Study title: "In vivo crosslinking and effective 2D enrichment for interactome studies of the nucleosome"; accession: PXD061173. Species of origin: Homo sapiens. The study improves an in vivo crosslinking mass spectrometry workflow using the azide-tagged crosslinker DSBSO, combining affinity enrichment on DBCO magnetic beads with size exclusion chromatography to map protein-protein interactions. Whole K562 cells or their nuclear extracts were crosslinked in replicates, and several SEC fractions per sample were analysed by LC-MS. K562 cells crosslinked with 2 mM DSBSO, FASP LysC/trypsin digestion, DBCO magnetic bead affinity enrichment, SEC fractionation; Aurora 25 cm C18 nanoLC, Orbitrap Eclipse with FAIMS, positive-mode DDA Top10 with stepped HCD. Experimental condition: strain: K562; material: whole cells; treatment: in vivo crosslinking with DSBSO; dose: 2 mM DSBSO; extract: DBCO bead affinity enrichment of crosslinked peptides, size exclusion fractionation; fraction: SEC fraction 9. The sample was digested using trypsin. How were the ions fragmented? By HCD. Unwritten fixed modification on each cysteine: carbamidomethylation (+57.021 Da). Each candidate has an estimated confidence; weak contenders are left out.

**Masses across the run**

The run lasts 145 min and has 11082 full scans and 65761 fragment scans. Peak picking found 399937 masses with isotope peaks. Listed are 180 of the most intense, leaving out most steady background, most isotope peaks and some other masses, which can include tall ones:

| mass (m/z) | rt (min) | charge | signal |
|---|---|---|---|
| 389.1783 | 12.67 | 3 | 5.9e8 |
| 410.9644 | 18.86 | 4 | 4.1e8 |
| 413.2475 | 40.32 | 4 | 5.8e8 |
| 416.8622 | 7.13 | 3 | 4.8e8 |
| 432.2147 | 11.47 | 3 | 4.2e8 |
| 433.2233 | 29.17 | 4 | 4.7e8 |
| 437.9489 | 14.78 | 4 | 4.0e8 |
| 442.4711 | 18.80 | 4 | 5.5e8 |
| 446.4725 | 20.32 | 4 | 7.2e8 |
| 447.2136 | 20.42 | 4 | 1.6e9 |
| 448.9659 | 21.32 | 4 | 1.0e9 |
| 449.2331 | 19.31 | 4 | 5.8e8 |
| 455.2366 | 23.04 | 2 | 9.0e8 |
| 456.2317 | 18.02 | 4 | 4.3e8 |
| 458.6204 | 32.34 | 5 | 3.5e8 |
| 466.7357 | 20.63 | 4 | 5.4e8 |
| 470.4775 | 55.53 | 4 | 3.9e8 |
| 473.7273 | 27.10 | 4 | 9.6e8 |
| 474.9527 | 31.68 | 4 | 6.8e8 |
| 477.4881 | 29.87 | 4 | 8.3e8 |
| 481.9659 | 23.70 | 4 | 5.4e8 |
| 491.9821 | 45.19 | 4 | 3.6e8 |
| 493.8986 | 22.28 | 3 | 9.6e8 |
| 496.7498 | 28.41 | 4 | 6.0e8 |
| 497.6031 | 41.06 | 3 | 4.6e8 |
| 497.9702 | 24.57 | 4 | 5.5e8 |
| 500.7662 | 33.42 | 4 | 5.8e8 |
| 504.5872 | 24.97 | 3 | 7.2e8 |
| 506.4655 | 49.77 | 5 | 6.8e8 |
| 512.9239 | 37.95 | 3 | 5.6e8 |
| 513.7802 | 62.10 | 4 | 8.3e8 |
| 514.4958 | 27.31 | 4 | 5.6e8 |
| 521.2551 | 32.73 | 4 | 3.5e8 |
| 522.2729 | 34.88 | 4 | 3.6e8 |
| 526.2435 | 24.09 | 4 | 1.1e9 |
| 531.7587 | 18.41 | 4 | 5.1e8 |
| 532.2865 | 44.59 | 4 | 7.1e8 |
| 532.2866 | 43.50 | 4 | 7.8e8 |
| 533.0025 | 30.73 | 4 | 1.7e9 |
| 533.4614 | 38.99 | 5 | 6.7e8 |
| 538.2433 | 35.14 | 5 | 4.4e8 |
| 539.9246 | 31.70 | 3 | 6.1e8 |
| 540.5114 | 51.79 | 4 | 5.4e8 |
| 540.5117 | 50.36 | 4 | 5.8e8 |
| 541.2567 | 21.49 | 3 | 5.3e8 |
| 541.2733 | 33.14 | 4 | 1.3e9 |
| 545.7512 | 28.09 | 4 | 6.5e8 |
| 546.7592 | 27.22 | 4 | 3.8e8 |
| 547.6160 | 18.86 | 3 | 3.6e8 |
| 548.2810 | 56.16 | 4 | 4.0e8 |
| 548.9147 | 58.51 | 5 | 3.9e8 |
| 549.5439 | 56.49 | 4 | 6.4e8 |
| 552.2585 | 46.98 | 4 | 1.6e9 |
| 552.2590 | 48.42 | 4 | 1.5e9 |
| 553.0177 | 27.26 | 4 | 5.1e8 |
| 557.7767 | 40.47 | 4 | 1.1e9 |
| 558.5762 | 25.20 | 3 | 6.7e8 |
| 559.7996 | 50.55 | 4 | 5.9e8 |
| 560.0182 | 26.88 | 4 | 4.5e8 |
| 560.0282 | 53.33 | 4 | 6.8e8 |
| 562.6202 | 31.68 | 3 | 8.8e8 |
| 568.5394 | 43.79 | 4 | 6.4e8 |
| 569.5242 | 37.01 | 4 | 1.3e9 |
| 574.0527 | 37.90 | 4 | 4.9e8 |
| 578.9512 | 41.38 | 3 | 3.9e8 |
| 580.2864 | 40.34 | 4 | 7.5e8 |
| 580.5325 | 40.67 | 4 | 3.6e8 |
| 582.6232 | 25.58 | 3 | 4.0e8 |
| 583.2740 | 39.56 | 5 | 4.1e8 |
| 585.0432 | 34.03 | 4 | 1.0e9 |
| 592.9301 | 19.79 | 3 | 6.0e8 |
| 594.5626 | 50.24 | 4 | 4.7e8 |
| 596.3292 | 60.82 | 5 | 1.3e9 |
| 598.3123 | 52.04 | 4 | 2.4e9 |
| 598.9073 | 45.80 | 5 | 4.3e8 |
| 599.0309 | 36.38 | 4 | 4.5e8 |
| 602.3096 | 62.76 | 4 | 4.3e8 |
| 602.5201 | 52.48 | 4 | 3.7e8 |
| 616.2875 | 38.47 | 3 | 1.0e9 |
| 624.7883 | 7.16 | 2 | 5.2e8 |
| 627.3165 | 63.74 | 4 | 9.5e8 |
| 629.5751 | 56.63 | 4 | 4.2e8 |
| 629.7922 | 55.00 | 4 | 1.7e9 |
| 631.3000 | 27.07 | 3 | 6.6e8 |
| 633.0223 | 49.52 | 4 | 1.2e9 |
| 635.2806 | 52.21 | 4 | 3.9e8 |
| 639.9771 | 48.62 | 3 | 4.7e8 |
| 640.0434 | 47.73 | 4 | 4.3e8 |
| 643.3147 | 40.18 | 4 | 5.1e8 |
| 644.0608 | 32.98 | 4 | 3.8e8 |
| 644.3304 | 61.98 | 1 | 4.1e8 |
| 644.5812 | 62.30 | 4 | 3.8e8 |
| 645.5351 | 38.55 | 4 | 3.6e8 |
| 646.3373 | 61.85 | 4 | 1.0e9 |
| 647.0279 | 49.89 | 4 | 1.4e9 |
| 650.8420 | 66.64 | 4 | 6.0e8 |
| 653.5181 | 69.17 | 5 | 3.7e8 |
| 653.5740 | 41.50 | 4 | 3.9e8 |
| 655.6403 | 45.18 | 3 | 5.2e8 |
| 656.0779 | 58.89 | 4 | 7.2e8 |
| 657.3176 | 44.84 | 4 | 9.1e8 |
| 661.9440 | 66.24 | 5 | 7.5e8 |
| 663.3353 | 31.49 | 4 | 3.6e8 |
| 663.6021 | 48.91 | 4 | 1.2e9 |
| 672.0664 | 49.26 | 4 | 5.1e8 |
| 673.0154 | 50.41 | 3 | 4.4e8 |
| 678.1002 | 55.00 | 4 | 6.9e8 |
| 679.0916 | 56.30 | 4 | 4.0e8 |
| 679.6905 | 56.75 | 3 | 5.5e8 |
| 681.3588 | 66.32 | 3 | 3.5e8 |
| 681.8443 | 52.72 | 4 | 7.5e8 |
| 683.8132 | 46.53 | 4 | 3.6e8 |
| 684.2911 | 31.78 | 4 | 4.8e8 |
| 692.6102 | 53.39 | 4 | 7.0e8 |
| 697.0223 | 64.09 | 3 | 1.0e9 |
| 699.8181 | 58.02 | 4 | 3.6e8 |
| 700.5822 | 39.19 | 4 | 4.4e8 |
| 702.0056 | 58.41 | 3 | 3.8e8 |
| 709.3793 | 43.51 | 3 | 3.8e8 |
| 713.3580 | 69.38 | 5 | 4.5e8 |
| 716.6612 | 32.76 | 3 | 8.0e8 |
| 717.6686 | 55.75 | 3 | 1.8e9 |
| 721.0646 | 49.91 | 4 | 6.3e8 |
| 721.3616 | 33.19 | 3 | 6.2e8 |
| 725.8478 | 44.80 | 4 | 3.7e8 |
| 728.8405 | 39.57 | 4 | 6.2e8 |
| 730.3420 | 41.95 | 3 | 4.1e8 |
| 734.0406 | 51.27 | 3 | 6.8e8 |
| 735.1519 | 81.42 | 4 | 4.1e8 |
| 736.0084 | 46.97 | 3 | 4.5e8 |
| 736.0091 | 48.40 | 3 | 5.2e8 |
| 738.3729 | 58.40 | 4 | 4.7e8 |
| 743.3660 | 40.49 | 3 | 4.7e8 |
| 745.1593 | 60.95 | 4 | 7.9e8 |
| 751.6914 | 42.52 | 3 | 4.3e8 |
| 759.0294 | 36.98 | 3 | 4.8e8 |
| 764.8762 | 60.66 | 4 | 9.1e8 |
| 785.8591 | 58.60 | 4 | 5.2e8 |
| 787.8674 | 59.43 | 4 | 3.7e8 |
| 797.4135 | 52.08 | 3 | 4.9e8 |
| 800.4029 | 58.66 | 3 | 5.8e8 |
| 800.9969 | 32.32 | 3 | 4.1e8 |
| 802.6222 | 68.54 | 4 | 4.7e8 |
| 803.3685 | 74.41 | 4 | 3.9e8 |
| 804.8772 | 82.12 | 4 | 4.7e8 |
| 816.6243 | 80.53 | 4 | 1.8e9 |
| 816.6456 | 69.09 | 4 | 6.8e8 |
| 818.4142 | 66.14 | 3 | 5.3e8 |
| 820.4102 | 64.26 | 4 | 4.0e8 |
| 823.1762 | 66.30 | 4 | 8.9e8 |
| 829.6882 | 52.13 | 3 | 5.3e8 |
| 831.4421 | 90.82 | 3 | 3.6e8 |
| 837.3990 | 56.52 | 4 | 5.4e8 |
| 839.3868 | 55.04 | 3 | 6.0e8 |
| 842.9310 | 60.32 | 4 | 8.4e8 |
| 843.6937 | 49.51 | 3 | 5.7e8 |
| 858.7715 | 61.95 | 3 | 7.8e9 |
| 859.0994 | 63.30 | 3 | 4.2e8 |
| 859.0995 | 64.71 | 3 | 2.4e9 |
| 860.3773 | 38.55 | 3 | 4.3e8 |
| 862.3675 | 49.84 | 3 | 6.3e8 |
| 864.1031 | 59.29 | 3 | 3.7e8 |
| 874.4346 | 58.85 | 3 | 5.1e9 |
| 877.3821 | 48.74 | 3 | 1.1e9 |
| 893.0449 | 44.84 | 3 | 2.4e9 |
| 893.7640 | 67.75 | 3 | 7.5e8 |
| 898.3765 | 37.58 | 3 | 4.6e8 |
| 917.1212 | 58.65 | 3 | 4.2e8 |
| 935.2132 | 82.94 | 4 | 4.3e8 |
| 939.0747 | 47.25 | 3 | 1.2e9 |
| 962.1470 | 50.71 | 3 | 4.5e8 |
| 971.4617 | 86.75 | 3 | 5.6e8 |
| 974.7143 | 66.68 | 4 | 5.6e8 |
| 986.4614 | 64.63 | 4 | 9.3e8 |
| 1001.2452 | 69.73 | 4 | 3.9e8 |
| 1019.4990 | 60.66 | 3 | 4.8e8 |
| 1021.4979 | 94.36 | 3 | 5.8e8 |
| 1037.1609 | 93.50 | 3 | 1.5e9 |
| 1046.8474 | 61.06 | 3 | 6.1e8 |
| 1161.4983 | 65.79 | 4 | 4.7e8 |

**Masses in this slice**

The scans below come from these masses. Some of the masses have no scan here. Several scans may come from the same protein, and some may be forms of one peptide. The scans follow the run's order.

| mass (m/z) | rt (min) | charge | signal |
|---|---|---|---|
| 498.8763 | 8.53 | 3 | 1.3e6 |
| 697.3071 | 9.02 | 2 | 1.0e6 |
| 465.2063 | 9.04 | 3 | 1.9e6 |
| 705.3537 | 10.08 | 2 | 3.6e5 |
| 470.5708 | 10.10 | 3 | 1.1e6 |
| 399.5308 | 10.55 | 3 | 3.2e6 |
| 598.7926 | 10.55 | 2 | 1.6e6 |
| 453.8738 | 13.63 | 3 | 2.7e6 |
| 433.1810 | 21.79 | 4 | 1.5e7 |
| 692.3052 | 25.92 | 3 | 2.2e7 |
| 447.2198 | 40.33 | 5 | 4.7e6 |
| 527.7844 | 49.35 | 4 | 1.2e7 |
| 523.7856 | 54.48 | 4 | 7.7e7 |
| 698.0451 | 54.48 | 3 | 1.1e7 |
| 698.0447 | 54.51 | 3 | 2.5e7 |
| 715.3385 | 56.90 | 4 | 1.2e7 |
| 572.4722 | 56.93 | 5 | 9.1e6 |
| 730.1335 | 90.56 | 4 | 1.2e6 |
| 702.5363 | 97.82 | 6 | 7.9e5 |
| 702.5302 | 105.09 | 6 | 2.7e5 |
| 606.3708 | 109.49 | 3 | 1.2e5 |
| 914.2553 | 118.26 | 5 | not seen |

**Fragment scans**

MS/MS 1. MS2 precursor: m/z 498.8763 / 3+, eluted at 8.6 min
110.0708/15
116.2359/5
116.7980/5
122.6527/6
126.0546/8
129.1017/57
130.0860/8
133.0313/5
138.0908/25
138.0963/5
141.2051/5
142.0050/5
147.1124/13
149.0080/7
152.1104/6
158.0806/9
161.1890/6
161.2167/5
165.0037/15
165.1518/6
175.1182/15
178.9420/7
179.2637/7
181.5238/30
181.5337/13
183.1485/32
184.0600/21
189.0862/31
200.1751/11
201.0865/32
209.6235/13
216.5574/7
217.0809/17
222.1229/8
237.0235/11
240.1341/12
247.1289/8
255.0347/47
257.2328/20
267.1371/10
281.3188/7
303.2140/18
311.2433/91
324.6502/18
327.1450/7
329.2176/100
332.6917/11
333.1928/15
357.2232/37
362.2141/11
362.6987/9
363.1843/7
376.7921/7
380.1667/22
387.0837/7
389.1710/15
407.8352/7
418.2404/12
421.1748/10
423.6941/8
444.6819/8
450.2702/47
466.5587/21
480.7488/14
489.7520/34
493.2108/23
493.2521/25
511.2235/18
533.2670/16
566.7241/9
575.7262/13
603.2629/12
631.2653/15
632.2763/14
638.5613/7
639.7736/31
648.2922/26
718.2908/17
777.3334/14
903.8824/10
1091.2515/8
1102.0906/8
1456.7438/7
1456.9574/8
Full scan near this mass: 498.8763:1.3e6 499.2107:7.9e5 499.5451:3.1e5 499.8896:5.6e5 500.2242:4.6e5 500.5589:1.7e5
Proposed sequence: SEKEEDEDDDRK
Confidence in the match: 99%
From: Cell division cycle and apoptosis regulator protein 1 (CCAR1, Q8IX12)
Peak annotations: [(129.1017, "y1-H2O+"), (639.7736, "y10++"), (189.0862, "a2+"), (648.2922, "y5+"), (380.1667, "y6-H2O++"), (324.6502, "y5++"), (303.2140, "y2+"), (718.2908, "b6+"), (217.0809, "b2+"), (533.2670, "y4+"), (631.2653, "y5-NH3+"), (389.1710, "y6++"), (777.3334, "y6+"), (575.7262, "y9++"), (209.6235, "y3++"), (147.1124, "y1+"), (418.2404, "y3+"), (603.2629, "b5+"), (267.1371, "y4++"), (566.7241, "y9-H2O++"), (130.0860, "y1-NH3+"), (152.1104, "y2++")]

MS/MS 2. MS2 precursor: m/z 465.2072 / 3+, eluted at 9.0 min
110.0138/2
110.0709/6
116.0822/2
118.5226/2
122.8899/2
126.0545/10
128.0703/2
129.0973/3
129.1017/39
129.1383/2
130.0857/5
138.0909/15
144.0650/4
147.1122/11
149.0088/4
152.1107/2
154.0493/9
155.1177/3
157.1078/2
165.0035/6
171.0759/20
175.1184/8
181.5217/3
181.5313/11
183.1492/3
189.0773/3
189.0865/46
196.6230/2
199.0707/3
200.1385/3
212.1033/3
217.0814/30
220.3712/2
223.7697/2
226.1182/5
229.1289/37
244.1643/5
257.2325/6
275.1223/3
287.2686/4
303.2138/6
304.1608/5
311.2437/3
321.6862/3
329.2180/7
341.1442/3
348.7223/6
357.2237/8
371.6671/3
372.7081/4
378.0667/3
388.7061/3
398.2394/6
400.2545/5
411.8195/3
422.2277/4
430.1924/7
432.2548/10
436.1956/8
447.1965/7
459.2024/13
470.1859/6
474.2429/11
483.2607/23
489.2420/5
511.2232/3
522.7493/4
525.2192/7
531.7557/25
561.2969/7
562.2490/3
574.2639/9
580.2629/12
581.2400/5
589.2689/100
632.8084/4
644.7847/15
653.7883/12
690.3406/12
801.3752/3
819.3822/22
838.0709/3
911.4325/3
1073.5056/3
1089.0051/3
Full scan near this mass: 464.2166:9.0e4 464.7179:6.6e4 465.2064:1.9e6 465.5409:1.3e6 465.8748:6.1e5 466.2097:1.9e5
Proposed sequence: SEDDKEEEERK
Confidence in the match: 99%
From: Cell division cycle and apoptosis regulator protein 1 (CCAR1, Q8IX12)
Peak annotations: [(589.2689, "y9++"), (189.0865, "a2+"), (129.1017, "y1-H2O+"), (217.0814, "b2+"), (531.7557, "y8++"), (819.3822, "y6+"), (644.7847, "y10-H2O++"), (459.2024, "precursor-H2O+++"), (690.3406, "y5+"), (653.7883, "y10++"), (580.2629, "y9-H2O++"), (474.2429, "y7++"), (147.1122, "y1+"), (432.2548, "y3+"), (436.1956, "y10+++"), (561.2969, "y4+"), (303.2138, "y2+"), (130.0857, "y1-NH3+"), (522.7493, "y8-H2O++"), (801.3752, "y6-H2O+"), (199.0707, "b2-H2O+"), (152.1107, "y2++")]

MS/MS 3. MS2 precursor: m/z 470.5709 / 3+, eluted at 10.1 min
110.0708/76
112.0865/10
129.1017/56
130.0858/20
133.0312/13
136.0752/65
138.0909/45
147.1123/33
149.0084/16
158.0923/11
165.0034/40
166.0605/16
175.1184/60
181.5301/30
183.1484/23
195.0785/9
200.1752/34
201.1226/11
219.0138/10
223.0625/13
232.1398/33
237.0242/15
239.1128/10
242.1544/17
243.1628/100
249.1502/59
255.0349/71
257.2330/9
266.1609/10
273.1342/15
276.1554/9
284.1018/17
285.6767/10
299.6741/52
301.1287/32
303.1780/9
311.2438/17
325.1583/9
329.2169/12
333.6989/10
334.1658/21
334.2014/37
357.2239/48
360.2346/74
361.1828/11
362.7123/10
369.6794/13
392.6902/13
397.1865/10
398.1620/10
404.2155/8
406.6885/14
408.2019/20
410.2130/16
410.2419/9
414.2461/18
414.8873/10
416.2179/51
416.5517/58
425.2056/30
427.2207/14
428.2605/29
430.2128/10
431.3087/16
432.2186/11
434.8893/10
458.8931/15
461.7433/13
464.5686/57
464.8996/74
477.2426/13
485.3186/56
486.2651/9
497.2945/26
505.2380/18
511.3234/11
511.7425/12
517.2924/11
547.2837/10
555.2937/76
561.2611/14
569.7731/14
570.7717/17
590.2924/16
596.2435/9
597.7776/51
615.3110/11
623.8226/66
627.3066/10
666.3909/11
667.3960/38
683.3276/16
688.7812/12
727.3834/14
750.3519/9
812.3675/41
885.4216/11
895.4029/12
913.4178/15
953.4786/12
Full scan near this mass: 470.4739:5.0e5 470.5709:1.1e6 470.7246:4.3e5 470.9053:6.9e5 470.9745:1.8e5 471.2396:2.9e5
Proposed sequence: YHRPEETHKGR
Confidence in the match: 99%
From: Cell division cycle and apoptosis regulator protein 1 (CCAR1, Q8IX12)
Peak annotations: [(110.0708, "immonium H"), (555.2937, "y9++"), (464.8996, "precursor-NH3+++"), (360.2346, "y3+"), (623.8226, "y10++"), (136.0752, "immonium Y"), (175.1184, "y1+"), (249.1502, "y4++"), (416.5517, "y10+++ M+1"), (464.5686, "precursor-H2O+++"), (299.6741, "y5++"), (416.2179, "y10+++"), (812.3675, "b6+"), (232.1398, "y2+"), (301.1287, "b2+"), (497.2945, "y4+"), (683.3276, "b5+"), (913.4178, "b7+"), (273.1342, "a2+"), (406.6885, "b6++"), (727.3834, "y6+"), (477.2426, "y8++"), (953.4786, "y8+"), (895.4029, "b7-H2O+"), (885.4216, "a7+"), (615.3110, "y10-NH3++"), (158.0923, "y1-NH3+"), (112.0865, "immonium R-NH3")]

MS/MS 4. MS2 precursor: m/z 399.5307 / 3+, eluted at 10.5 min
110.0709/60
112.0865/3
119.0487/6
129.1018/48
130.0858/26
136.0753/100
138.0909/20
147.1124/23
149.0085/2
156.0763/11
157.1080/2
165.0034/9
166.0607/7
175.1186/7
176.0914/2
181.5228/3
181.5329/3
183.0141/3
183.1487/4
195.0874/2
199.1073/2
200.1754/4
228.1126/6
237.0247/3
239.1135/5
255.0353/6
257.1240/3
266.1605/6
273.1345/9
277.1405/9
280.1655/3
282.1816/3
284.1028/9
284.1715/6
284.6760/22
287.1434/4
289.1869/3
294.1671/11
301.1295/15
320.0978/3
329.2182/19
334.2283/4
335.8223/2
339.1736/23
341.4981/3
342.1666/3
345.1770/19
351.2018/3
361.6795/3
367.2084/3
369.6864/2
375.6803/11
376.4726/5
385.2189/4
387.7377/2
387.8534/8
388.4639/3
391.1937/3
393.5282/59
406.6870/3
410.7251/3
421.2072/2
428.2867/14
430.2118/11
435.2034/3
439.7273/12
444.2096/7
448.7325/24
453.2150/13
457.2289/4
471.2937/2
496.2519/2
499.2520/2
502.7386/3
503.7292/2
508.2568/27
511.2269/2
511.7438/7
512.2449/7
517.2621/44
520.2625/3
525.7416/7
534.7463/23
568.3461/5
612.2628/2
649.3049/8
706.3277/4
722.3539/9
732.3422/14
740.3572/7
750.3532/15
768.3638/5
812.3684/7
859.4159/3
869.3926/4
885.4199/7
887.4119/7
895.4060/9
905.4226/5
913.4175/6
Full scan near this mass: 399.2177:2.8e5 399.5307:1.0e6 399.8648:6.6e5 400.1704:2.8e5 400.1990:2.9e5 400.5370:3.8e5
Against scan 3, this peptide measures about 213.12 Da lighter. Recurring here: scan 3's b2+, b6+, b6++ and b7+. Shifted by that mass, divided by the ion's charge: scan 3's y3+ to 147.1124 (y1+ here), y4+ to 284.1715 (y2+ here), y8+ to 740.3572 (y6+ here), y9++ to 448.7325 (y7++ here), y10++ to 517.2621 (y8++ here).
Proposed sequence: YHRPEETHK
Confidence in the match: 99%
From: Cell division cycle and apoptosis regulator protein 1 (CCAR1, Q8IX12)
Peak annotations: [(136.0753, "immonium Y"), (110.0709, "immonium H"), (393.5282, "precursor-H2O+++"), (129.1018, "y1-H2O+"), (517.2621, "y8++"), (508.2568, "y8-H2O++"), (130.0858, "y1-NH3+"), (448.7325, "y7++"), (147.1124, "y1+"), (345.1770, "y8+++"), (301.1295, "b2+"), (439.7273, "y7-H2O++"), (294.1671, "internal-HR"), (273.1345, "a2+"), (895.4060, "b7-H2O+"), (512.2449, "internal-RPEE"), (812.3684, "b6+"), (525.7416, "b8++"), (885.4199, "a7+"), (740.3572, "y6+"), (284.1715, "y2+"), (913.4175, "b7+"), (266.1605, "y2-H2O+"), (239.1135, "internal-TH"), (457.2289, "b3+"), (385.2189, "y3+"), (361.6795, "y6-H2O++"), (342.1666, "b5++"), (520.2625, "internal-HRPE"), (367.2084, "y3-H2O+"), (406.6870, "b6++"), (112.0865, "immonium R-NH3"), (496.2519, "y4-H2O+")]

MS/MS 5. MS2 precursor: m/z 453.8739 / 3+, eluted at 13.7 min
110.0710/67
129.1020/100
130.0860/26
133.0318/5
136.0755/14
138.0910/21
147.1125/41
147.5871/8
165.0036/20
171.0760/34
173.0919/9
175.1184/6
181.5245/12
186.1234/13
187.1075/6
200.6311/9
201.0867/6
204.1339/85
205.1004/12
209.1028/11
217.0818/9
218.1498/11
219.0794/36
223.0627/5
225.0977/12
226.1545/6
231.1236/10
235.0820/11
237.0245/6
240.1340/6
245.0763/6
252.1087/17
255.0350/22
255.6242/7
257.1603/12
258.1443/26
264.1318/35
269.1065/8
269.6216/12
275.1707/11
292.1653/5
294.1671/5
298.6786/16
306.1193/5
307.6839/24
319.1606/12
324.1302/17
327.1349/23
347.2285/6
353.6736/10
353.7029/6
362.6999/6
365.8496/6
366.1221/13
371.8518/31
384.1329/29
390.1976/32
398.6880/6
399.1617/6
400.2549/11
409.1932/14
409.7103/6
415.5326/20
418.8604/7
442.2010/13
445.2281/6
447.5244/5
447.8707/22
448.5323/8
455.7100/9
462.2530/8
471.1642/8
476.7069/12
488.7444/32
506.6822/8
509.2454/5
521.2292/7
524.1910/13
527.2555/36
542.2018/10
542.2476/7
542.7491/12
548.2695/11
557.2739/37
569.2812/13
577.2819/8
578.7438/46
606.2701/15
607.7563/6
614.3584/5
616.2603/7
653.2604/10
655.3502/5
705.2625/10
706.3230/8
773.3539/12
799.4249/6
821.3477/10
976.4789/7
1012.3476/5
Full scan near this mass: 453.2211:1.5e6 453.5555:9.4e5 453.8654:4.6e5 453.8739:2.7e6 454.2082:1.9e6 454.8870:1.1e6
Proposed sequence: DMHSAYKHADGK
Confidence in the match: 99%
From: U1 small nuclear ribonucleoprotein 70 kDa (SNRNP70, P08621)
Peak annotations: [(129.1020, "y1-H2O+"), (204.1339, "y2+"), (110.0710, "immonium H"), (578.7438, "b10++"), (147.1125, "y1+"), (557.2739, "y10++"), (219.0794, "a2+"), (527.2555, "y5+"), (264.1318, "y5++"), (390.1976, "y4+"), (488.7444, "y9++"), (371.8518, "y10+++"), (384.1329, "b3+"), (130.0860, "y1-NH3+"), (447.8707, "precursor-H2O+++"), (415.5326, "y11+++"), (324.1302, "internal-HAD"), (136.0755, "immonium Y"), (186.1234, "y2-H2O+"), (524.1910, "b5-H2O+"), (366.1221, "b3-H2O+"), (319.1606, "y3+"), (476.7069, "b8-H2O++"), (225.0977, "internal-HS"), (548.2695, "y10-H2O++"), (209.1028, "internal-HA"), (705.2625, "b6+"), (542.2018, "b5+"), (471.1642, "b4+"), (269.1065, "internal-MH"), (976.4789, "y9+"), (521.2292, "b9++"), (445.2281, "y8++"), (187.1075, "y2-NH3+"), (409.7103, "y7++"), (509.2454, "y5-H2O+"), (655.3502, "y6+"), (292.1653, "internal-YK")]

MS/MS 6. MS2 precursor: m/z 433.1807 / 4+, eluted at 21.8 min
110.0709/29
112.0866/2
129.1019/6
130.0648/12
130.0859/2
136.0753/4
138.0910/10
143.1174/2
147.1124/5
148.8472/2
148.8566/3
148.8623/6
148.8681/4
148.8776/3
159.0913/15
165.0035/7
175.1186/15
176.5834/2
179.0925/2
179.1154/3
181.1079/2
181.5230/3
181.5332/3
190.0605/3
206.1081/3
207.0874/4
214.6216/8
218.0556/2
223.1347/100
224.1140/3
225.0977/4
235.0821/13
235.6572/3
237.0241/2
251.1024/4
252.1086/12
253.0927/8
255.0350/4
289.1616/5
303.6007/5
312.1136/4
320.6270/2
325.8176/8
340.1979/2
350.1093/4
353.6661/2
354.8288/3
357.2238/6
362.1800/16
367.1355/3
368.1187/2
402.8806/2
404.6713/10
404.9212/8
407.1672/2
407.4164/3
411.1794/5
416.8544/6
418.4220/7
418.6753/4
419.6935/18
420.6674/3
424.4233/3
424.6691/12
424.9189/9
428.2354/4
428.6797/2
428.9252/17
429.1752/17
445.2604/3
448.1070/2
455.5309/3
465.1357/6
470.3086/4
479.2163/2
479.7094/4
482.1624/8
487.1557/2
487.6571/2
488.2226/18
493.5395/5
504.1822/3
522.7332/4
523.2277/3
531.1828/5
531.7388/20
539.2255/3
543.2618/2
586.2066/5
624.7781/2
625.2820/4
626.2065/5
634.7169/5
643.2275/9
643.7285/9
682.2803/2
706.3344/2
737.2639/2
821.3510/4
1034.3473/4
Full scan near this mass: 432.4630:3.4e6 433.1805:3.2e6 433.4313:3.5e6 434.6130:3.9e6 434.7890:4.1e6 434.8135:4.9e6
Proposed sequence: NHDDWSHDYDNRR
Confidence in the match: 99%
From: RNA-binding protein 7 (RBM7, Q9Y580)
Peak annotations: [(223.1347, "y3++"), (110.0709, "immonium H"), (531.7388, "y8++"), (488.2226, "y7++"), (419.6935, "y6++"), (429.1752, "precursor-NH3++++ M+1"), (428.9252, "precursor-NH3++++"), (362.1800, "y5++"), (159.0913, "immonium W"), (175.1186, "y1+"), (235.0821, "b2-NH3+"), (252.1086, "b2+"), (404.6713, "y12++++"), (643.7285, "b10++ M+1"), (643.2275, "b10++"), (253.0927, "internal-HD"), (482.1624, "b4+"), (214.6216, "y3-NH3++"), (404.9212, "y12++++ M+1"), (325.8176, "y7+++"), (416.8544, "y9+++"), (465.1357, "b4-NH3+"), (411.1794, "y6-NH3++"), (493.5395, "y11+++"), (634.7169, "b10-NH3++"), (531.1828, "internal-HDYD"), (225.0977, "internal-SH"), (207.0874, "internal-SH-H2O"), (479.7094, "y7-NH3++"), (428.2354, "y3-NH3+"), (522.7332, "y8-H2O++"), (136.0753, "immonium Y"), (821.3510, "y6-NH3+"), (350.1093, "b3-NH3+"), (523.2277, "y8-NH3++"), (367.1355, "b3+"), (539.2255, "y12+++"), (224.1140, "a2+"), (445.2604, "y3+"), (504.1822, "b8++"), (354.8288, "y8+++"), (479.2163, "y7-H2O++"), (112.0866, "immonium R-NH3"), (624.7781, "y9++"), (428.6797, "precursor-H2O++++"), (368.1187, "internal-HDD"), (737.2639, "b6-H2O+"), (353.6661, "y5-NH3++"), (543.2618, "y4-NH3+")]

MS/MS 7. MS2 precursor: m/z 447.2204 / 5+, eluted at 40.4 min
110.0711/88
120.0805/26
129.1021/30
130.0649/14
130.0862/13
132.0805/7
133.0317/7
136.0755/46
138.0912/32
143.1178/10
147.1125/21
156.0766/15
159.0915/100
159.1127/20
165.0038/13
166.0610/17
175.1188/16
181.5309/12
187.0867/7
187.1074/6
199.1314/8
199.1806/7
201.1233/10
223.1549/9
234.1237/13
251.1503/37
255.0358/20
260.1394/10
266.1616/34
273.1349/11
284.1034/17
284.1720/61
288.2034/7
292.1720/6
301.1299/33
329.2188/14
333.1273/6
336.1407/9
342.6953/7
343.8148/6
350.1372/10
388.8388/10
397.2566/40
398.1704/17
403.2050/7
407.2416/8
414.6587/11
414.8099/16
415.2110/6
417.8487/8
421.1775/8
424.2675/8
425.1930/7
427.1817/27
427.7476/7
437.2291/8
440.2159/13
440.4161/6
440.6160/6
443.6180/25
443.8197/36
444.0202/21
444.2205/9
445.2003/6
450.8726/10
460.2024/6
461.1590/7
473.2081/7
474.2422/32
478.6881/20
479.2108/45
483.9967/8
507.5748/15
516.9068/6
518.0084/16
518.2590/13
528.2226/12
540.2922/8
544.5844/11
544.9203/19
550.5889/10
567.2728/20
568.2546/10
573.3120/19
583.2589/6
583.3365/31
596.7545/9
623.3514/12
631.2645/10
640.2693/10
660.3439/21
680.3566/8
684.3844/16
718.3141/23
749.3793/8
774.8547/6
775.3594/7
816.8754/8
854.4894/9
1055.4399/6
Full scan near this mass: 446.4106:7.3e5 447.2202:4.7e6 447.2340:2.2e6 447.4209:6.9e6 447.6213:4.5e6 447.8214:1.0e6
Proposed sequence: YHCTHEAGVHSVGLTWIHK
Confidence in the match: 99%
From: Nuclear pore complex protein Nup88 (NUP88, Q99567)
Peak annotations: [(159.0915, "immonium W"), (110.0711, "immonium H"), (284.1720, "y2+"), (136.0755, "immonium Y"), (479.2108, "b13+++"), (397.2566, "y3+"), (251.1503, "internal-IH"), (443.8197, "precursor-NH3^5"), (266.1616, "y2-H2O+"), (301.1299, "b2+"), (583.3365, "y4+"), (129.1021, "y1-H2O+"), (427.1817, "b11+++"), (443.6180, "precursor-H2O^5"), (718.3141, "b13++"), (147.1125, "y1+"), (444.0202, "precursor-NH3^5 M+1"), (159.1127, "internal-SV-CO"), (478.6881, "b8++"), (398.1704, "b10+++"), (684.3844, "y5+"), (130.0862, "y1-NH3+"), (528.2226, "b9++"), (414.6587, "b6++"), (273.1349, "a2+"), (631.2645, "b11-H2O++"), (640.2693, "b11++"), (550.5889, "b15+++"), (350.1372, "b5++"), (223.1549, "internal-IH-CO"), (444.2205, "precursor-NH3^5 M+2"), (596.7545, "b10++"), (854.4894, "y7+"), (437.2291, "internal-WIH"), (199.1314, "y3++"), (342.6953, "y5++"), (775.3594, "b14++ M+1"), (461.1590, "b3+"), (427.7476, "y7++"), (187.1074, "internal-SV"), (1055.4399, "b9+"), (516.9068, "b14+++"), (292.1720, "y4++"), (460.2024, "b12+++"), (774.8547, "b14++")]

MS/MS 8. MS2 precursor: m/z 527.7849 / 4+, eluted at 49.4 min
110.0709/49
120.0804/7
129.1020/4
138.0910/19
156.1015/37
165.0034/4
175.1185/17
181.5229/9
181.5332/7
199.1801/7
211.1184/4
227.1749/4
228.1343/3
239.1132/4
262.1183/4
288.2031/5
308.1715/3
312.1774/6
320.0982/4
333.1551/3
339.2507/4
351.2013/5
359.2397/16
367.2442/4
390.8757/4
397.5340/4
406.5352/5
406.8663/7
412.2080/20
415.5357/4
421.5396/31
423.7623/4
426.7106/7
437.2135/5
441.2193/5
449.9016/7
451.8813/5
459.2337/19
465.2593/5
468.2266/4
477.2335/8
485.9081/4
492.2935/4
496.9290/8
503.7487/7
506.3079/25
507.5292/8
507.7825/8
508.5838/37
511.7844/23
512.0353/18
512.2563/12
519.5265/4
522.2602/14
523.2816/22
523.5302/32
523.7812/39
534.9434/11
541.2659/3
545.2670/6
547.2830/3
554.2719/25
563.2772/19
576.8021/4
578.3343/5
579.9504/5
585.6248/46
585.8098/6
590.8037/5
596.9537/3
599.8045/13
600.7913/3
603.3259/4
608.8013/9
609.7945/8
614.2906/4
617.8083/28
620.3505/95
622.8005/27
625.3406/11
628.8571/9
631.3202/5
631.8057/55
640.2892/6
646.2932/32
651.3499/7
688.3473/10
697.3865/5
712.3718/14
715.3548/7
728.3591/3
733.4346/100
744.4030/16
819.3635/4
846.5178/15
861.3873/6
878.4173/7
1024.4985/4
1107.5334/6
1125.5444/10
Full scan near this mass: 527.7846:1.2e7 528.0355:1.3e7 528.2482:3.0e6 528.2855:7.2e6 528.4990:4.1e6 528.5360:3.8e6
Proposed sequence: RPIM(ox)SNHTATHILNFALR
Confidence in the match: 99%
From: Alanine--tRNA ligase, cytoplasmic (AARS1, P49588)
Peak annotations: [(733.4346, "y6+"), (620.3505, "y5+"), (631.8057, "b11++"), (110.0709, "immonium H"), (523.7812, "precursor-NH3++++ M+1"), (523.5302, "precursor-NH3++++"), (421.5396, "b11+++"), (622.8005, "b11-H2O++"), (506.3079, "y4+"), (554.2719, "b10-H2O++"), (511.7844, "precursor-CH4SO++++"), (523.2816, "precursor-H2O++++"), (563.2772, "b10++"), (459.2337, "b12+++"), (512.0353, "precursor-CH4SO++++ M+1"), (175.1185, "y1+"), (359.2397, "y3+"), (846.5178, "y7+"), (534.9434, "b14+++"), (688.3473, "b12++"), (1125.5444, "b10+"), (628.8571, "y11++"), (496.9290, "b13+++"), (477.2335, "b8++"), (503.7487, "b9-H2O++"), (715.3548, "b6+"), (199.1801, "internal-IL-CO"), (120.0804, "immonium F"), (426.7106, "b7++"), (1107.5334, "b10-H2O+"), (697.3865, "y12++"), (578.3343, "y10++"), (288.2031, "y2+"), (465.2593, "y12+++"), (227.1749, "internal-IL"), (603.3259, "y5-NH3+"), (339.2507, "a3+"), (492.2935, "y8++"), (1024.4985, "b9+"), (262.1183, "internal-NF"), (423.7623, "y7++"), (468.2266, "b8-H2O++"), (211.1184, "internal-HT-CO"), (239.1132, "internal-HT"), (367.2442, "b3+"), (333.1551, "internal-NFA"), (228.1343, "internal-LN")]

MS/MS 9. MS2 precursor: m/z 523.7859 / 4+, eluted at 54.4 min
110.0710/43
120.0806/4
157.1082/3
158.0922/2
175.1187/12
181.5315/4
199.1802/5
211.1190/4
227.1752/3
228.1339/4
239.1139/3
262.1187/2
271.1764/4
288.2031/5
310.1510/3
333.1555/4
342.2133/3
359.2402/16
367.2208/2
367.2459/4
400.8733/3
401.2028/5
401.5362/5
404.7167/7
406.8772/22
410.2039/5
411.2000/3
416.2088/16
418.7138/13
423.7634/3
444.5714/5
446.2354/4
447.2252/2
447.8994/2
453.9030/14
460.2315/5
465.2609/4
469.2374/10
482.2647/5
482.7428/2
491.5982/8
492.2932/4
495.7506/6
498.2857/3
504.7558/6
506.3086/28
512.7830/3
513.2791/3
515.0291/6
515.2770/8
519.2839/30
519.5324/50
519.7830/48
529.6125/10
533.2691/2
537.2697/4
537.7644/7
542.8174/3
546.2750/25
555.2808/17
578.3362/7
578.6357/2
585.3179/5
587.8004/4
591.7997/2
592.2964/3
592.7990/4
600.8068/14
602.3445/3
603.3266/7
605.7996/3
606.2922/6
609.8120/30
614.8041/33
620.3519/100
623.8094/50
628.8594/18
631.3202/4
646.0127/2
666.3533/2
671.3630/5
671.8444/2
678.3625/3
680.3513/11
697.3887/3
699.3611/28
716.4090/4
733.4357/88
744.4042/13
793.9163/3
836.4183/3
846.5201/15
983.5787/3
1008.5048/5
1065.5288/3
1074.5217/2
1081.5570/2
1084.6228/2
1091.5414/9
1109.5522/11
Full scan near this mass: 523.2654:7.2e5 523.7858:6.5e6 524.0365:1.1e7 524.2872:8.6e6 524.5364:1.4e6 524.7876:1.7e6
Relative to scan 8, the neutral mass is about 16.00 Da lighter. Shared peaks include scan 8's y6+, y7+, y7++, y8++, y10++, y11++, y12++ and y12+++. Shifted by that mass, divided by the ion's charge: scan 8's b6+ to 699.3611, b7++ to 418.7138, b8++ to 469.2374, b9+ to 1008.5048, b10+ to 1109.5522.
Proposed sequence: RPIMSNHTATHILNFALR
Confidence in the match: 99%
From: Alanine--tRNA ligase, cytoplasmic (AARS1, P49588)
Peak annotations: [(620.3519, "y5+"), (733.4357, "y6+"), (519.5324, "precursor-NH3++++"), (623.8094, "b11++"), (519.7830, "precursor-NH3++++ M+1"), (110.0710, "immonium H"), (614.8041, "b11-H2O++"), (519.2839, "precursor-H2O++++"), (506.3086, "y4+"), (699.3611, "b6+"), (546.2750, "b10-H2O++"), (628.8594, "y11++"), (555.2808, "b10++"), (416.2088, "b11+++"), (359.2402, "y3+"), (846.5201, "y7+"), (453.9030, "b12+++"), (418.7138, "b7++"), (175.1187, "y1+"), (1109.5522, "b10+"), (680.3513, "b12++"), (469.2374, "b8++"), (529.6125, "b14+++"), (1091.5414, "b10-H2O+"), (491.5982, "b13+++"), (603.3266, "y5-NH3+"), (578.3362, "y10++"), (504.7558, "b9++"), (495.7506, "b9-H2O++"), (1008.5048, "b9+"), (199.1802, "internal-IL-CO"), (288.2031, "y2+"), (585.3179, "b5+"), (410.2039, "b7-NH3++"), (460.2315, "b8-H2O++"), (671.3630, "a6+"), (465.2609, "y12+++"), (120.0806, "immonium F"), (716.4090, "y6-NH3+"), (211.1190, "internal-HT-CO"), (367.2459, "b3+"), (492.2932, "y8++"), (271.1764, "y2-NH3+"), (333.1555, "internal-NFA"), (228.1339, "internal-LN"), (227.1752, "internal-IL"), (157.1082, "y1-H2O+"), (411.2000, "internal-HTAT"), (423.7634, "y7++"), (498.2857, "b4+"), (310.1510, "internal-HTA"), (542.8174, "y9++"), (697.3887, "y12++"), (983.5787, "y8+"), (793.9163, "b14++"), (836.4183, "b7+"), (342.2133, "y3-NH3+"), (239.1139, "internal-HT"), (671.8444, "b12-NH3++"), (262.1187, "internal-NF"), (158.0922, "y1-NH3+"), (1081.5570, "a10+"), (1084.6228, "y9+"), (367.2208, "y6++"), (578.6357, "b15+++"), (646.0127, "y17+++")]

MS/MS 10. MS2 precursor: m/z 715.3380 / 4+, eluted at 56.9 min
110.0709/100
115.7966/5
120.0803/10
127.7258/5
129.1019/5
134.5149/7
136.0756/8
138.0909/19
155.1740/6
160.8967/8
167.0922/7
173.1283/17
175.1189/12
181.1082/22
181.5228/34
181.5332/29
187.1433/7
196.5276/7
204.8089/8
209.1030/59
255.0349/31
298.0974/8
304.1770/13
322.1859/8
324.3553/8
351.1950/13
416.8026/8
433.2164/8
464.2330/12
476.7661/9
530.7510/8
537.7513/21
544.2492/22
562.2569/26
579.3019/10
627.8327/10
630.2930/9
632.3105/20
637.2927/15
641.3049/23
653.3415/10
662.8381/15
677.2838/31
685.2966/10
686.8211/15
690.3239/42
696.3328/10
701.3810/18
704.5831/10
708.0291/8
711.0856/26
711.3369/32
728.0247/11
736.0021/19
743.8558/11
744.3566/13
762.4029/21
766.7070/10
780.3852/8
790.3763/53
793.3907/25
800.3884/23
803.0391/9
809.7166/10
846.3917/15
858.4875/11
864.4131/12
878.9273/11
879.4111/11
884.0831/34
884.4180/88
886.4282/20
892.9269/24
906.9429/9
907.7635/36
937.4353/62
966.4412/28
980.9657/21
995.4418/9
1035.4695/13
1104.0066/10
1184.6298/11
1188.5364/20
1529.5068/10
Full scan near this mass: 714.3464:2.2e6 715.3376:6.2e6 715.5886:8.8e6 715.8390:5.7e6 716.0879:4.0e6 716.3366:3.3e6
Proposed sequence: HALMSLHHCWVLNAGGHFIDENGSR
Confidence in the match: 99%
From: UDP-N-acetylhexosamine pyrophosphorylase (UAP1, Q16222)
Peak annotations: [(110.0709, "immonium H"), (884.4180, "b16-NH3++"), (937.4353, "y8+"), (209.1030, "b2+"), (790.3763, "y7+"), (690.3239, "b18+++"), (907.7635, "y24+++"), (884.0831, "y23+++"), (711.3369, "precursor-NH3++++ M+1"), (677.2838, "y6+"), (966.4412, "y17++"), (562.2569, "y5+"), (711.0856, "precursor-NH3++++"), (793.3907, "y15++"), (892.9269, "b16++"), (641.3049, "b17+++"), (800.3884, "b13++"), (181.1082, "a2+"), (544.2492, "b9++"), (537.7513, "y9++"), (1188.5364, "y11+"), (886.4282, "y16++"), (736.0021, "y19+++"), (686.8211, "b11++"), (846.3917, "y22+++"), (637.2927, "b10++"), (304.1770, "b3-H2O+"), (744.3566, "y14++ M+1"), (464.2330, "b8++"), (864.4131, "b15++"), (175.1189, "y1+"), (743.8558, "y14++"), (728.0247, "b19+++"), (120.0803, "immonium F"), (653.3415, "b6+"), (630.2930, "y12++"), (322.1859, "b3+"), (433.2164, "y4+"), (298.0974, "internal-HC")]

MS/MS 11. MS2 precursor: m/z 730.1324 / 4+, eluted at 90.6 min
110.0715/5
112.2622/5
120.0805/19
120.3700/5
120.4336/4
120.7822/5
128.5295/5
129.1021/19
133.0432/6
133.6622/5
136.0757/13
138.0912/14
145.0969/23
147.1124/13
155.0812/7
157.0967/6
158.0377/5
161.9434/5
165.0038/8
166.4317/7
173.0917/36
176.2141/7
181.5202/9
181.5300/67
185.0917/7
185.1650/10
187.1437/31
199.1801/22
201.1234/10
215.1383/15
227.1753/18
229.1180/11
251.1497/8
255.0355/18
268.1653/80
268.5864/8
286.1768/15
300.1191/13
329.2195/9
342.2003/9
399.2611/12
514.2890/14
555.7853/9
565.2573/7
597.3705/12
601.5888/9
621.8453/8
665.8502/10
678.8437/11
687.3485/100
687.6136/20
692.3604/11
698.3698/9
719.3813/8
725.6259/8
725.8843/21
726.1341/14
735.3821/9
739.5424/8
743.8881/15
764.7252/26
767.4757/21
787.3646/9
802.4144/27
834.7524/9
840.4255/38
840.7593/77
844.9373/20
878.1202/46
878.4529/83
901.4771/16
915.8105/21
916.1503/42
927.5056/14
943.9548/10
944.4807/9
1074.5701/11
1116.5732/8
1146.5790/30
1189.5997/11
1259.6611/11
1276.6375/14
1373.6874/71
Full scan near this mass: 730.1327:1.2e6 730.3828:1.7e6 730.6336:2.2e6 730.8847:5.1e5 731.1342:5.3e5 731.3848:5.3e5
Proposed sequence: ATILDLSCNKLTTLPSDFCGLTHLVK
Confidence in the match: 99%
From: Leucine-rich repeat-containing protein 59 (LRRC59, Q96AG4)
Peak annotations: [(687.3485, "y12++"), (878.4529, "y23+++ M+1"), (268.1653, "b3-H2O+"), (840.7593, "y22+++ M+1"), (1373.6874, "y12+"), (878.1202, "y23+++"), (916.1503, "y24+++ M+1"), (840.4255, "y22+++"), (173.0917, "b2+"), (187.1437, "internal-TI-CO"), (145.0969, "a2+"), (199.1801, "internal-IL-CO"), (767.4757, "y7+"), (725.8843, "precursor-NH3++++"), (915.8105, "y24+++"), (844.9373, "y15++"), (129.1021, "y1-H2O+"), (120.0805, "immonium F"), (227.1753, "internal-IL"), (901.4771, "y16++"), (286.1768, "b3+"), (215.1383, "internal-TI"), (743.8881, "y13++"), (514.2890, "b5+"), (927.5056, "y8+"), (726.1341, "precursor-NH3++++ M+1"), (1276.6375, "y11+"), (300.1191, "internal-PSD"), (147.1124, "y1+"), (597.3705, "y5+"), (399.2611, "b4+"), (1189.5997, "y10+"), (229.1180, "internal-LD"), (1074.5701, "y9+"), (665.8502, "b12++"), (201.1234, "internal-LS"), (342.2003, "internal-ILD"), (735.3821, "y19+++"), (725.6259, "precursor-H2O++++"), (1116.5732, "b10+"), (251.1497, "internal-HL"), (155.0812, "b2-H2O+"), (185.0917, "internal-PS"), (133.0432, "immonium C(cam)"), (157.0967, "internal-PS-CO"), (110.0715, "immonium H")]

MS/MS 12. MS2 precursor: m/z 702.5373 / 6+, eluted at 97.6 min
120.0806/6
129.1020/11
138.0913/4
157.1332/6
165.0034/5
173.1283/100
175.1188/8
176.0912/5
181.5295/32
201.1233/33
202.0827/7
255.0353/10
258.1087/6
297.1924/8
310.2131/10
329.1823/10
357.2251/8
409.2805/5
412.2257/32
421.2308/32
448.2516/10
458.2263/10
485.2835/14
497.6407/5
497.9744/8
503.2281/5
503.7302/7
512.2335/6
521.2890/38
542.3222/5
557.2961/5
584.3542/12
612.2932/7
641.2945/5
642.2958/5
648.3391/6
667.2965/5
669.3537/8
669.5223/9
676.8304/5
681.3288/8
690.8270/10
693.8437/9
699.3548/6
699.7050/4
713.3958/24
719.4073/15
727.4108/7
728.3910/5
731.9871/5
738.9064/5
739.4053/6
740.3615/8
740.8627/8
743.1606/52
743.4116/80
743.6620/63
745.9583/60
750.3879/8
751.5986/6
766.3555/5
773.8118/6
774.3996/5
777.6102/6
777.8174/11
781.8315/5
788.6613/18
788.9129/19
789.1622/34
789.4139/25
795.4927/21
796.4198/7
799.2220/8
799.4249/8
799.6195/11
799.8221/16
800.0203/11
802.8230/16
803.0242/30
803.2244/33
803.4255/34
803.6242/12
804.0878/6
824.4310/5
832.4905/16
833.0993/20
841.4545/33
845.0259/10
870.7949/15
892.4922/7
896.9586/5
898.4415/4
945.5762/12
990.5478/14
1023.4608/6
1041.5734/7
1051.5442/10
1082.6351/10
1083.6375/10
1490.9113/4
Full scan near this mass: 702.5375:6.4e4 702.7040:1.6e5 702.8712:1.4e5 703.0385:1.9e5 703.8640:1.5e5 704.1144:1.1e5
Proposed sequence: ESLKNS(ph)ATEAAKPAKPDEKGEMQVVPVLVHLLSAISSVR via the M+1 peak
Confidence in the match: 35%
Alternative assignments: ES(ph)LKNSATEAAKPAKPDEKGEMQVVPVLVHLLSAISSVR via the M+1 peak (30%); ESLKNSAT(ph)EAAKPAKPDEKGEMQVVPVLVHLLSAISSVR via the M+1 peak (20%)
From: Exosome RNA helicase MTR4 (MTREX, P42285)
Peak annotations under the best match: [(745.9583, "y14++"), (795.4927, "y15++"), (832.4905, "y8+"), (719.4073, "y7+"), (945.5762, "y9+"), (1083.6375, "y10+ M+1"), (1082.6351, "y10+"), (845.0259, "y16++"), (448.2516, "y4+"), (175.1188, "y1+"), (497.9744, "y14+++ M+1"), (497.6407, "y14+++"), (1490.9113, "y14+")]

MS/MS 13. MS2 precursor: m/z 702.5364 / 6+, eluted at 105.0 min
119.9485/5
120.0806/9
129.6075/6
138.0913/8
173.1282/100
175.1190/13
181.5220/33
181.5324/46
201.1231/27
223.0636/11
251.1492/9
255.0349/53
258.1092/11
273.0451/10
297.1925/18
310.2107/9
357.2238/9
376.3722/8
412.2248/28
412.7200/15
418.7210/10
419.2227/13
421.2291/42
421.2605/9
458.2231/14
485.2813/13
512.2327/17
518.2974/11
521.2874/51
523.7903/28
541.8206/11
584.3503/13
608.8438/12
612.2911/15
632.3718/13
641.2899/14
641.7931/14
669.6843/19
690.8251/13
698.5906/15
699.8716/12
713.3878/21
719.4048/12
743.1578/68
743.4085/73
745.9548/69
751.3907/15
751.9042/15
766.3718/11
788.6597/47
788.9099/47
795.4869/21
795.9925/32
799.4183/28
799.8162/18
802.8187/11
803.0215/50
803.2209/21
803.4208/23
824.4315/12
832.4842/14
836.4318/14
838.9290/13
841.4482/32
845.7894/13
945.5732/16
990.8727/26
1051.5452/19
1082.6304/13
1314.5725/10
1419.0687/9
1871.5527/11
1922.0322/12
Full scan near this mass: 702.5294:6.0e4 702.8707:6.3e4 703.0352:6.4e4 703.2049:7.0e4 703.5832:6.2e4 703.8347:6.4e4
Proposed sequence: ESLKNS(ph)ATEAAKPAKPDEKGEMQVVPVLVHLLSAISSVR via the M+1 peak
Confidence in the match: 15%
Alternative assignments: ES(ph)LKN(deam)SATEAAKPAKPDEKGEMQVVPVLVHLLSAISSVR (15%); ES(ph)LKNSATEAAKPAKPDEKGEMQVVPVLVHLLSAISSVR via the M+1 peak (15%); ESLKNSAT(ph)EAAKPAKPDEKGEMQVVPVLVHLLSAISSVR via the M+1 peak (10%)
From: Exosome RNA helicase MTR4 (MTREX, P42285), if the peptide is right
Peak annotations under the best match: [(745.9548, "y14++"), (795.9925, "y15++ M+1"), (795.4869, "y15++"), (945.5732, "y9+"), (832.4842, "y8+"), (175.1190, "y1+"), (1082.6304, "y10+"), (632.3718, "y6+"), (719.4048, "y7+"), (541.8206, "y10++")]

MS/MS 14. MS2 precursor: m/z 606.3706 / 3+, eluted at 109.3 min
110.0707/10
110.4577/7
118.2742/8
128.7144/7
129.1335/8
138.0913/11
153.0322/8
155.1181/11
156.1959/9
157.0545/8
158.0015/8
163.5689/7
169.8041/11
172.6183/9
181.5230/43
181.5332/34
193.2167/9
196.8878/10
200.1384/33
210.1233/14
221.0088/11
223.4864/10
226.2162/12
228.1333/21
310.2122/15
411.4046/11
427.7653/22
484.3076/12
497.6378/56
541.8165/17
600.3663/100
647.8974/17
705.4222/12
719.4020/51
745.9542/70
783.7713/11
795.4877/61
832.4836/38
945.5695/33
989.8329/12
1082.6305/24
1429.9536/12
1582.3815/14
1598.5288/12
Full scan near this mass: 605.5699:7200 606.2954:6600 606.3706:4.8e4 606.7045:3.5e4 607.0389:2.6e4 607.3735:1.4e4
Proposed sequence: QVVPVLVHLLSAISSVR
Confidence in the match: 90%
From: Exosome RNA helicase MTR4 (MTREX, P42285)
Peak annotations: [(600.3663, "precursor-H2O+++"), (745.9542, "y14++"), (795.4877, "y15++"), (497.6378, "y14+++"), (719.4020, "y7+"), (832.4836, "y8+"), (200.1384, "a2+"), (945.5695, "y9+"), (1082.6305, "y10+"), (427.7653, "b8-H2O++"), (228.1333, "b2+"), (647.8974, "y12++"), (541.8165, "y10++"), (310.2122, "internal-PVL"), (210.1233, "b2-H2O+"), (484.3076, "b9-H2O++"), (110.0707, "immonium H")]

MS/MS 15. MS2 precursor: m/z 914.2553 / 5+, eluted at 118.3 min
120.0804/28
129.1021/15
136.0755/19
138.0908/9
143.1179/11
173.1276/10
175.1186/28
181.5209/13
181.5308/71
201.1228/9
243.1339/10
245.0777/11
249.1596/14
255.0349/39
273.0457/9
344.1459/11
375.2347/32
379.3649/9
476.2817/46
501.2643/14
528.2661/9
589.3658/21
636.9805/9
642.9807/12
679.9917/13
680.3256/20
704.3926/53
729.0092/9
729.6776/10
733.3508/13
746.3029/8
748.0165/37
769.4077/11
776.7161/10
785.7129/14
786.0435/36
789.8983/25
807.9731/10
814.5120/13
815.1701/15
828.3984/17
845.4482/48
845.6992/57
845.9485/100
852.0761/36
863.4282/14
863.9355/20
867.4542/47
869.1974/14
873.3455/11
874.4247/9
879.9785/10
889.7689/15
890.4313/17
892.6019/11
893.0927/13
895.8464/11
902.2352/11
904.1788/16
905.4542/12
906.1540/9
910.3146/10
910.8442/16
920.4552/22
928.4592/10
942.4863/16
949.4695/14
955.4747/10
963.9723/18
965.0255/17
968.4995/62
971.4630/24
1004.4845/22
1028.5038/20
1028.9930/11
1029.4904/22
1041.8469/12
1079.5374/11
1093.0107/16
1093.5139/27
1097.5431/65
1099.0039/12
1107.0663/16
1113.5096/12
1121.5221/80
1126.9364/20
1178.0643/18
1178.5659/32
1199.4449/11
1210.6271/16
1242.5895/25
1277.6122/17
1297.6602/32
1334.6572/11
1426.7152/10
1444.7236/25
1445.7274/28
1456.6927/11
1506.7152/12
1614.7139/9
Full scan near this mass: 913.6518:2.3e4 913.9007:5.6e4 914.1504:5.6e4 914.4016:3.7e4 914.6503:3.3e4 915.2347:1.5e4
Proposed sequence: KVADHIGSEHYEVLFNSEEGIQALDEVIFSLETYDITTVR
Confidence in the match: 99%
From: Asparagine synthetase [glutamine-hydrolyzing] (ASNS, P08243)
Peak annotations: [(1121.5221, "b20++"), (1097.5431, "y9+"), (968.4995, "y8+"), (704.3926, "y6+"), (867.4542, "y7+"), (476.2817, "y4+"), (748.0165, "b20+++"), (786.0435, "b21+++ M+1"), (852.0761, "b23+++"), (375.2347, "y3+"), (1178.5659, "b21++ M+1"), (1297.6602, "y11+"), (175.1186, "y1+"), (1445.7274, "y12+ M+1"), (120.0804, "immonium F"), (1093.5139, "b19++ M+1"), (1444.7236, "y12+"), (789.8983, "b14++"), (920.4552, "b16++"), (589.3658, "y5+"), (863.9355, "b15++ M+1"), (136.0755, "immonium Y"), (1178.0643, "b21++"), (963.9723, "b17++"), (828.3984, "b22+++"), (1277.6122, "b23++"), (1210.6271, "y10+"), (1093.0107, "b19++"), (910.8442, "precursor-NH3^5"), (1107.0663, "y19++"), (889.7689, "b24+++"), (785.7129, "b21+++"), (863.4282, "b15++"), (733.3508, "b13++"), (1041.8469, "b28+++"), (642.9807, "b17+++"), (344.1459, "internal-DEV"), (1079.5374, "y9-H2O+"), (245.0777, "internal-DE"), (1426.7152, "y12-H2O+"), (173.1276, "internal-SL-CO"), (243.1339, "internal-LE"), (729.0092, "b19+++"), (201.1228, "internal-SL")]

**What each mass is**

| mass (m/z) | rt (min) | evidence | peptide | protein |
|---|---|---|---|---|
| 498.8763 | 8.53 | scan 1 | SEKEEDEDDDRK | CCAR1 |
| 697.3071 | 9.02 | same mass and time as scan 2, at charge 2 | SEDDKEEEERK | CCAR1 |
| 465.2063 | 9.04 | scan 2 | SEDDKEEEERK | CCAR1 |
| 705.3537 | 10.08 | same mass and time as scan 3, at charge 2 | YHRPEETHKGR | CCAR1 |
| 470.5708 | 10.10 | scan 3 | YHRPEETHKGR | CCAR1 |
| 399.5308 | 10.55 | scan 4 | YHRPEETHK | CCAR1 |
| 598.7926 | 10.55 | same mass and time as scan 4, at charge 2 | YHRPEETHK | CCAR1 |
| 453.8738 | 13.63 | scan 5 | DMHSAYKHADGK | SNRNP70 |
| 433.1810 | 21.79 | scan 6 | NHDDWSHDYDNRR | RBM7 |
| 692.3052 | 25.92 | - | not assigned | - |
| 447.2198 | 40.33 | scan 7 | YHCTHEAGVHSVGLTWIHK | NUP88 |
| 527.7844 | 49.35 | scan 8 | RPIM(ox)SNHTATHILNFALR | AARS1 |
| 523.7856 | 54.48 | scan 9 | RPIMSNHTATHILNFALR | AARS1 |
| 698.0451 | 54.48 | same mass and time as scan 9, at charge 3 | RPIMSNHTATHILNFALR | AARS1 |
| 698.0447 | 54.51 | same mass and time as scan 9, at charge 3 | RPIMSNHTATHILNFALR | AARS1 |
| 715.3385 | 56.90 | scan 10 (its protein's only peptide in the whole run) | HALMSLHHCWVLNAGGHFIDENGSR | UAP1 (rests on one peptide) |
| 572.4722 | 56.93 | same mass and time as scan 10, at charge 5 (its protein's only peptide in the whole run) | HALMSLHHCWVLNAGGHFIDENGSR | UAP1 (rests on one peptide) |
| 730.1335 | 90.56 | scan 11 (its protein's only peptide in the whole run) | ATILDLSCNKLTTLPSDFCGLTHLVK | LRRC59 (rests on one peptide) |
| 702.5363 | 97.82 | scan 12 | ESLKNS(ph)ATEAAKPAKPDEKGEMQVVPVLVHLLSAISSVR via the M+1 peak (site uncertain) | MTREX |
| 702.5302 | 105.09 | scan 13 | ESLKNS(ph)ATEAAKPAKPDEKGEMQVVPVLVHLLSAISSVR via the M+1 peak (only a guess) | MTREX, if the peptide is right |
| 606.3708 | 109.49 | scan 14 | QVVPVLVHLLSAISSVR | MTREX |
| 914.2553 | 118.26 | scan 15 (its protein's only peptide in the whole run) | KVADHIGSEHYEVLFNSEEGIQALDEVIFSLETYDITTVR | ASNS (rests on one peptide) |

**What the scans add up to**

- Scans 1, 2, 3 and 4: 4 peptides of Cell division cycle and apoptosis regulator protein 1 (CCAR1, Q8IX12). These scans cover residues 550-560 and 685-707 of its 1150 residues.
- Scans 12 and 14: 2 peptides of Exosome RNA helicase MTR4 (MTREX, P42285). These scans cover residues 705-743 of its 1042 residues. Scan 13 may belong here too.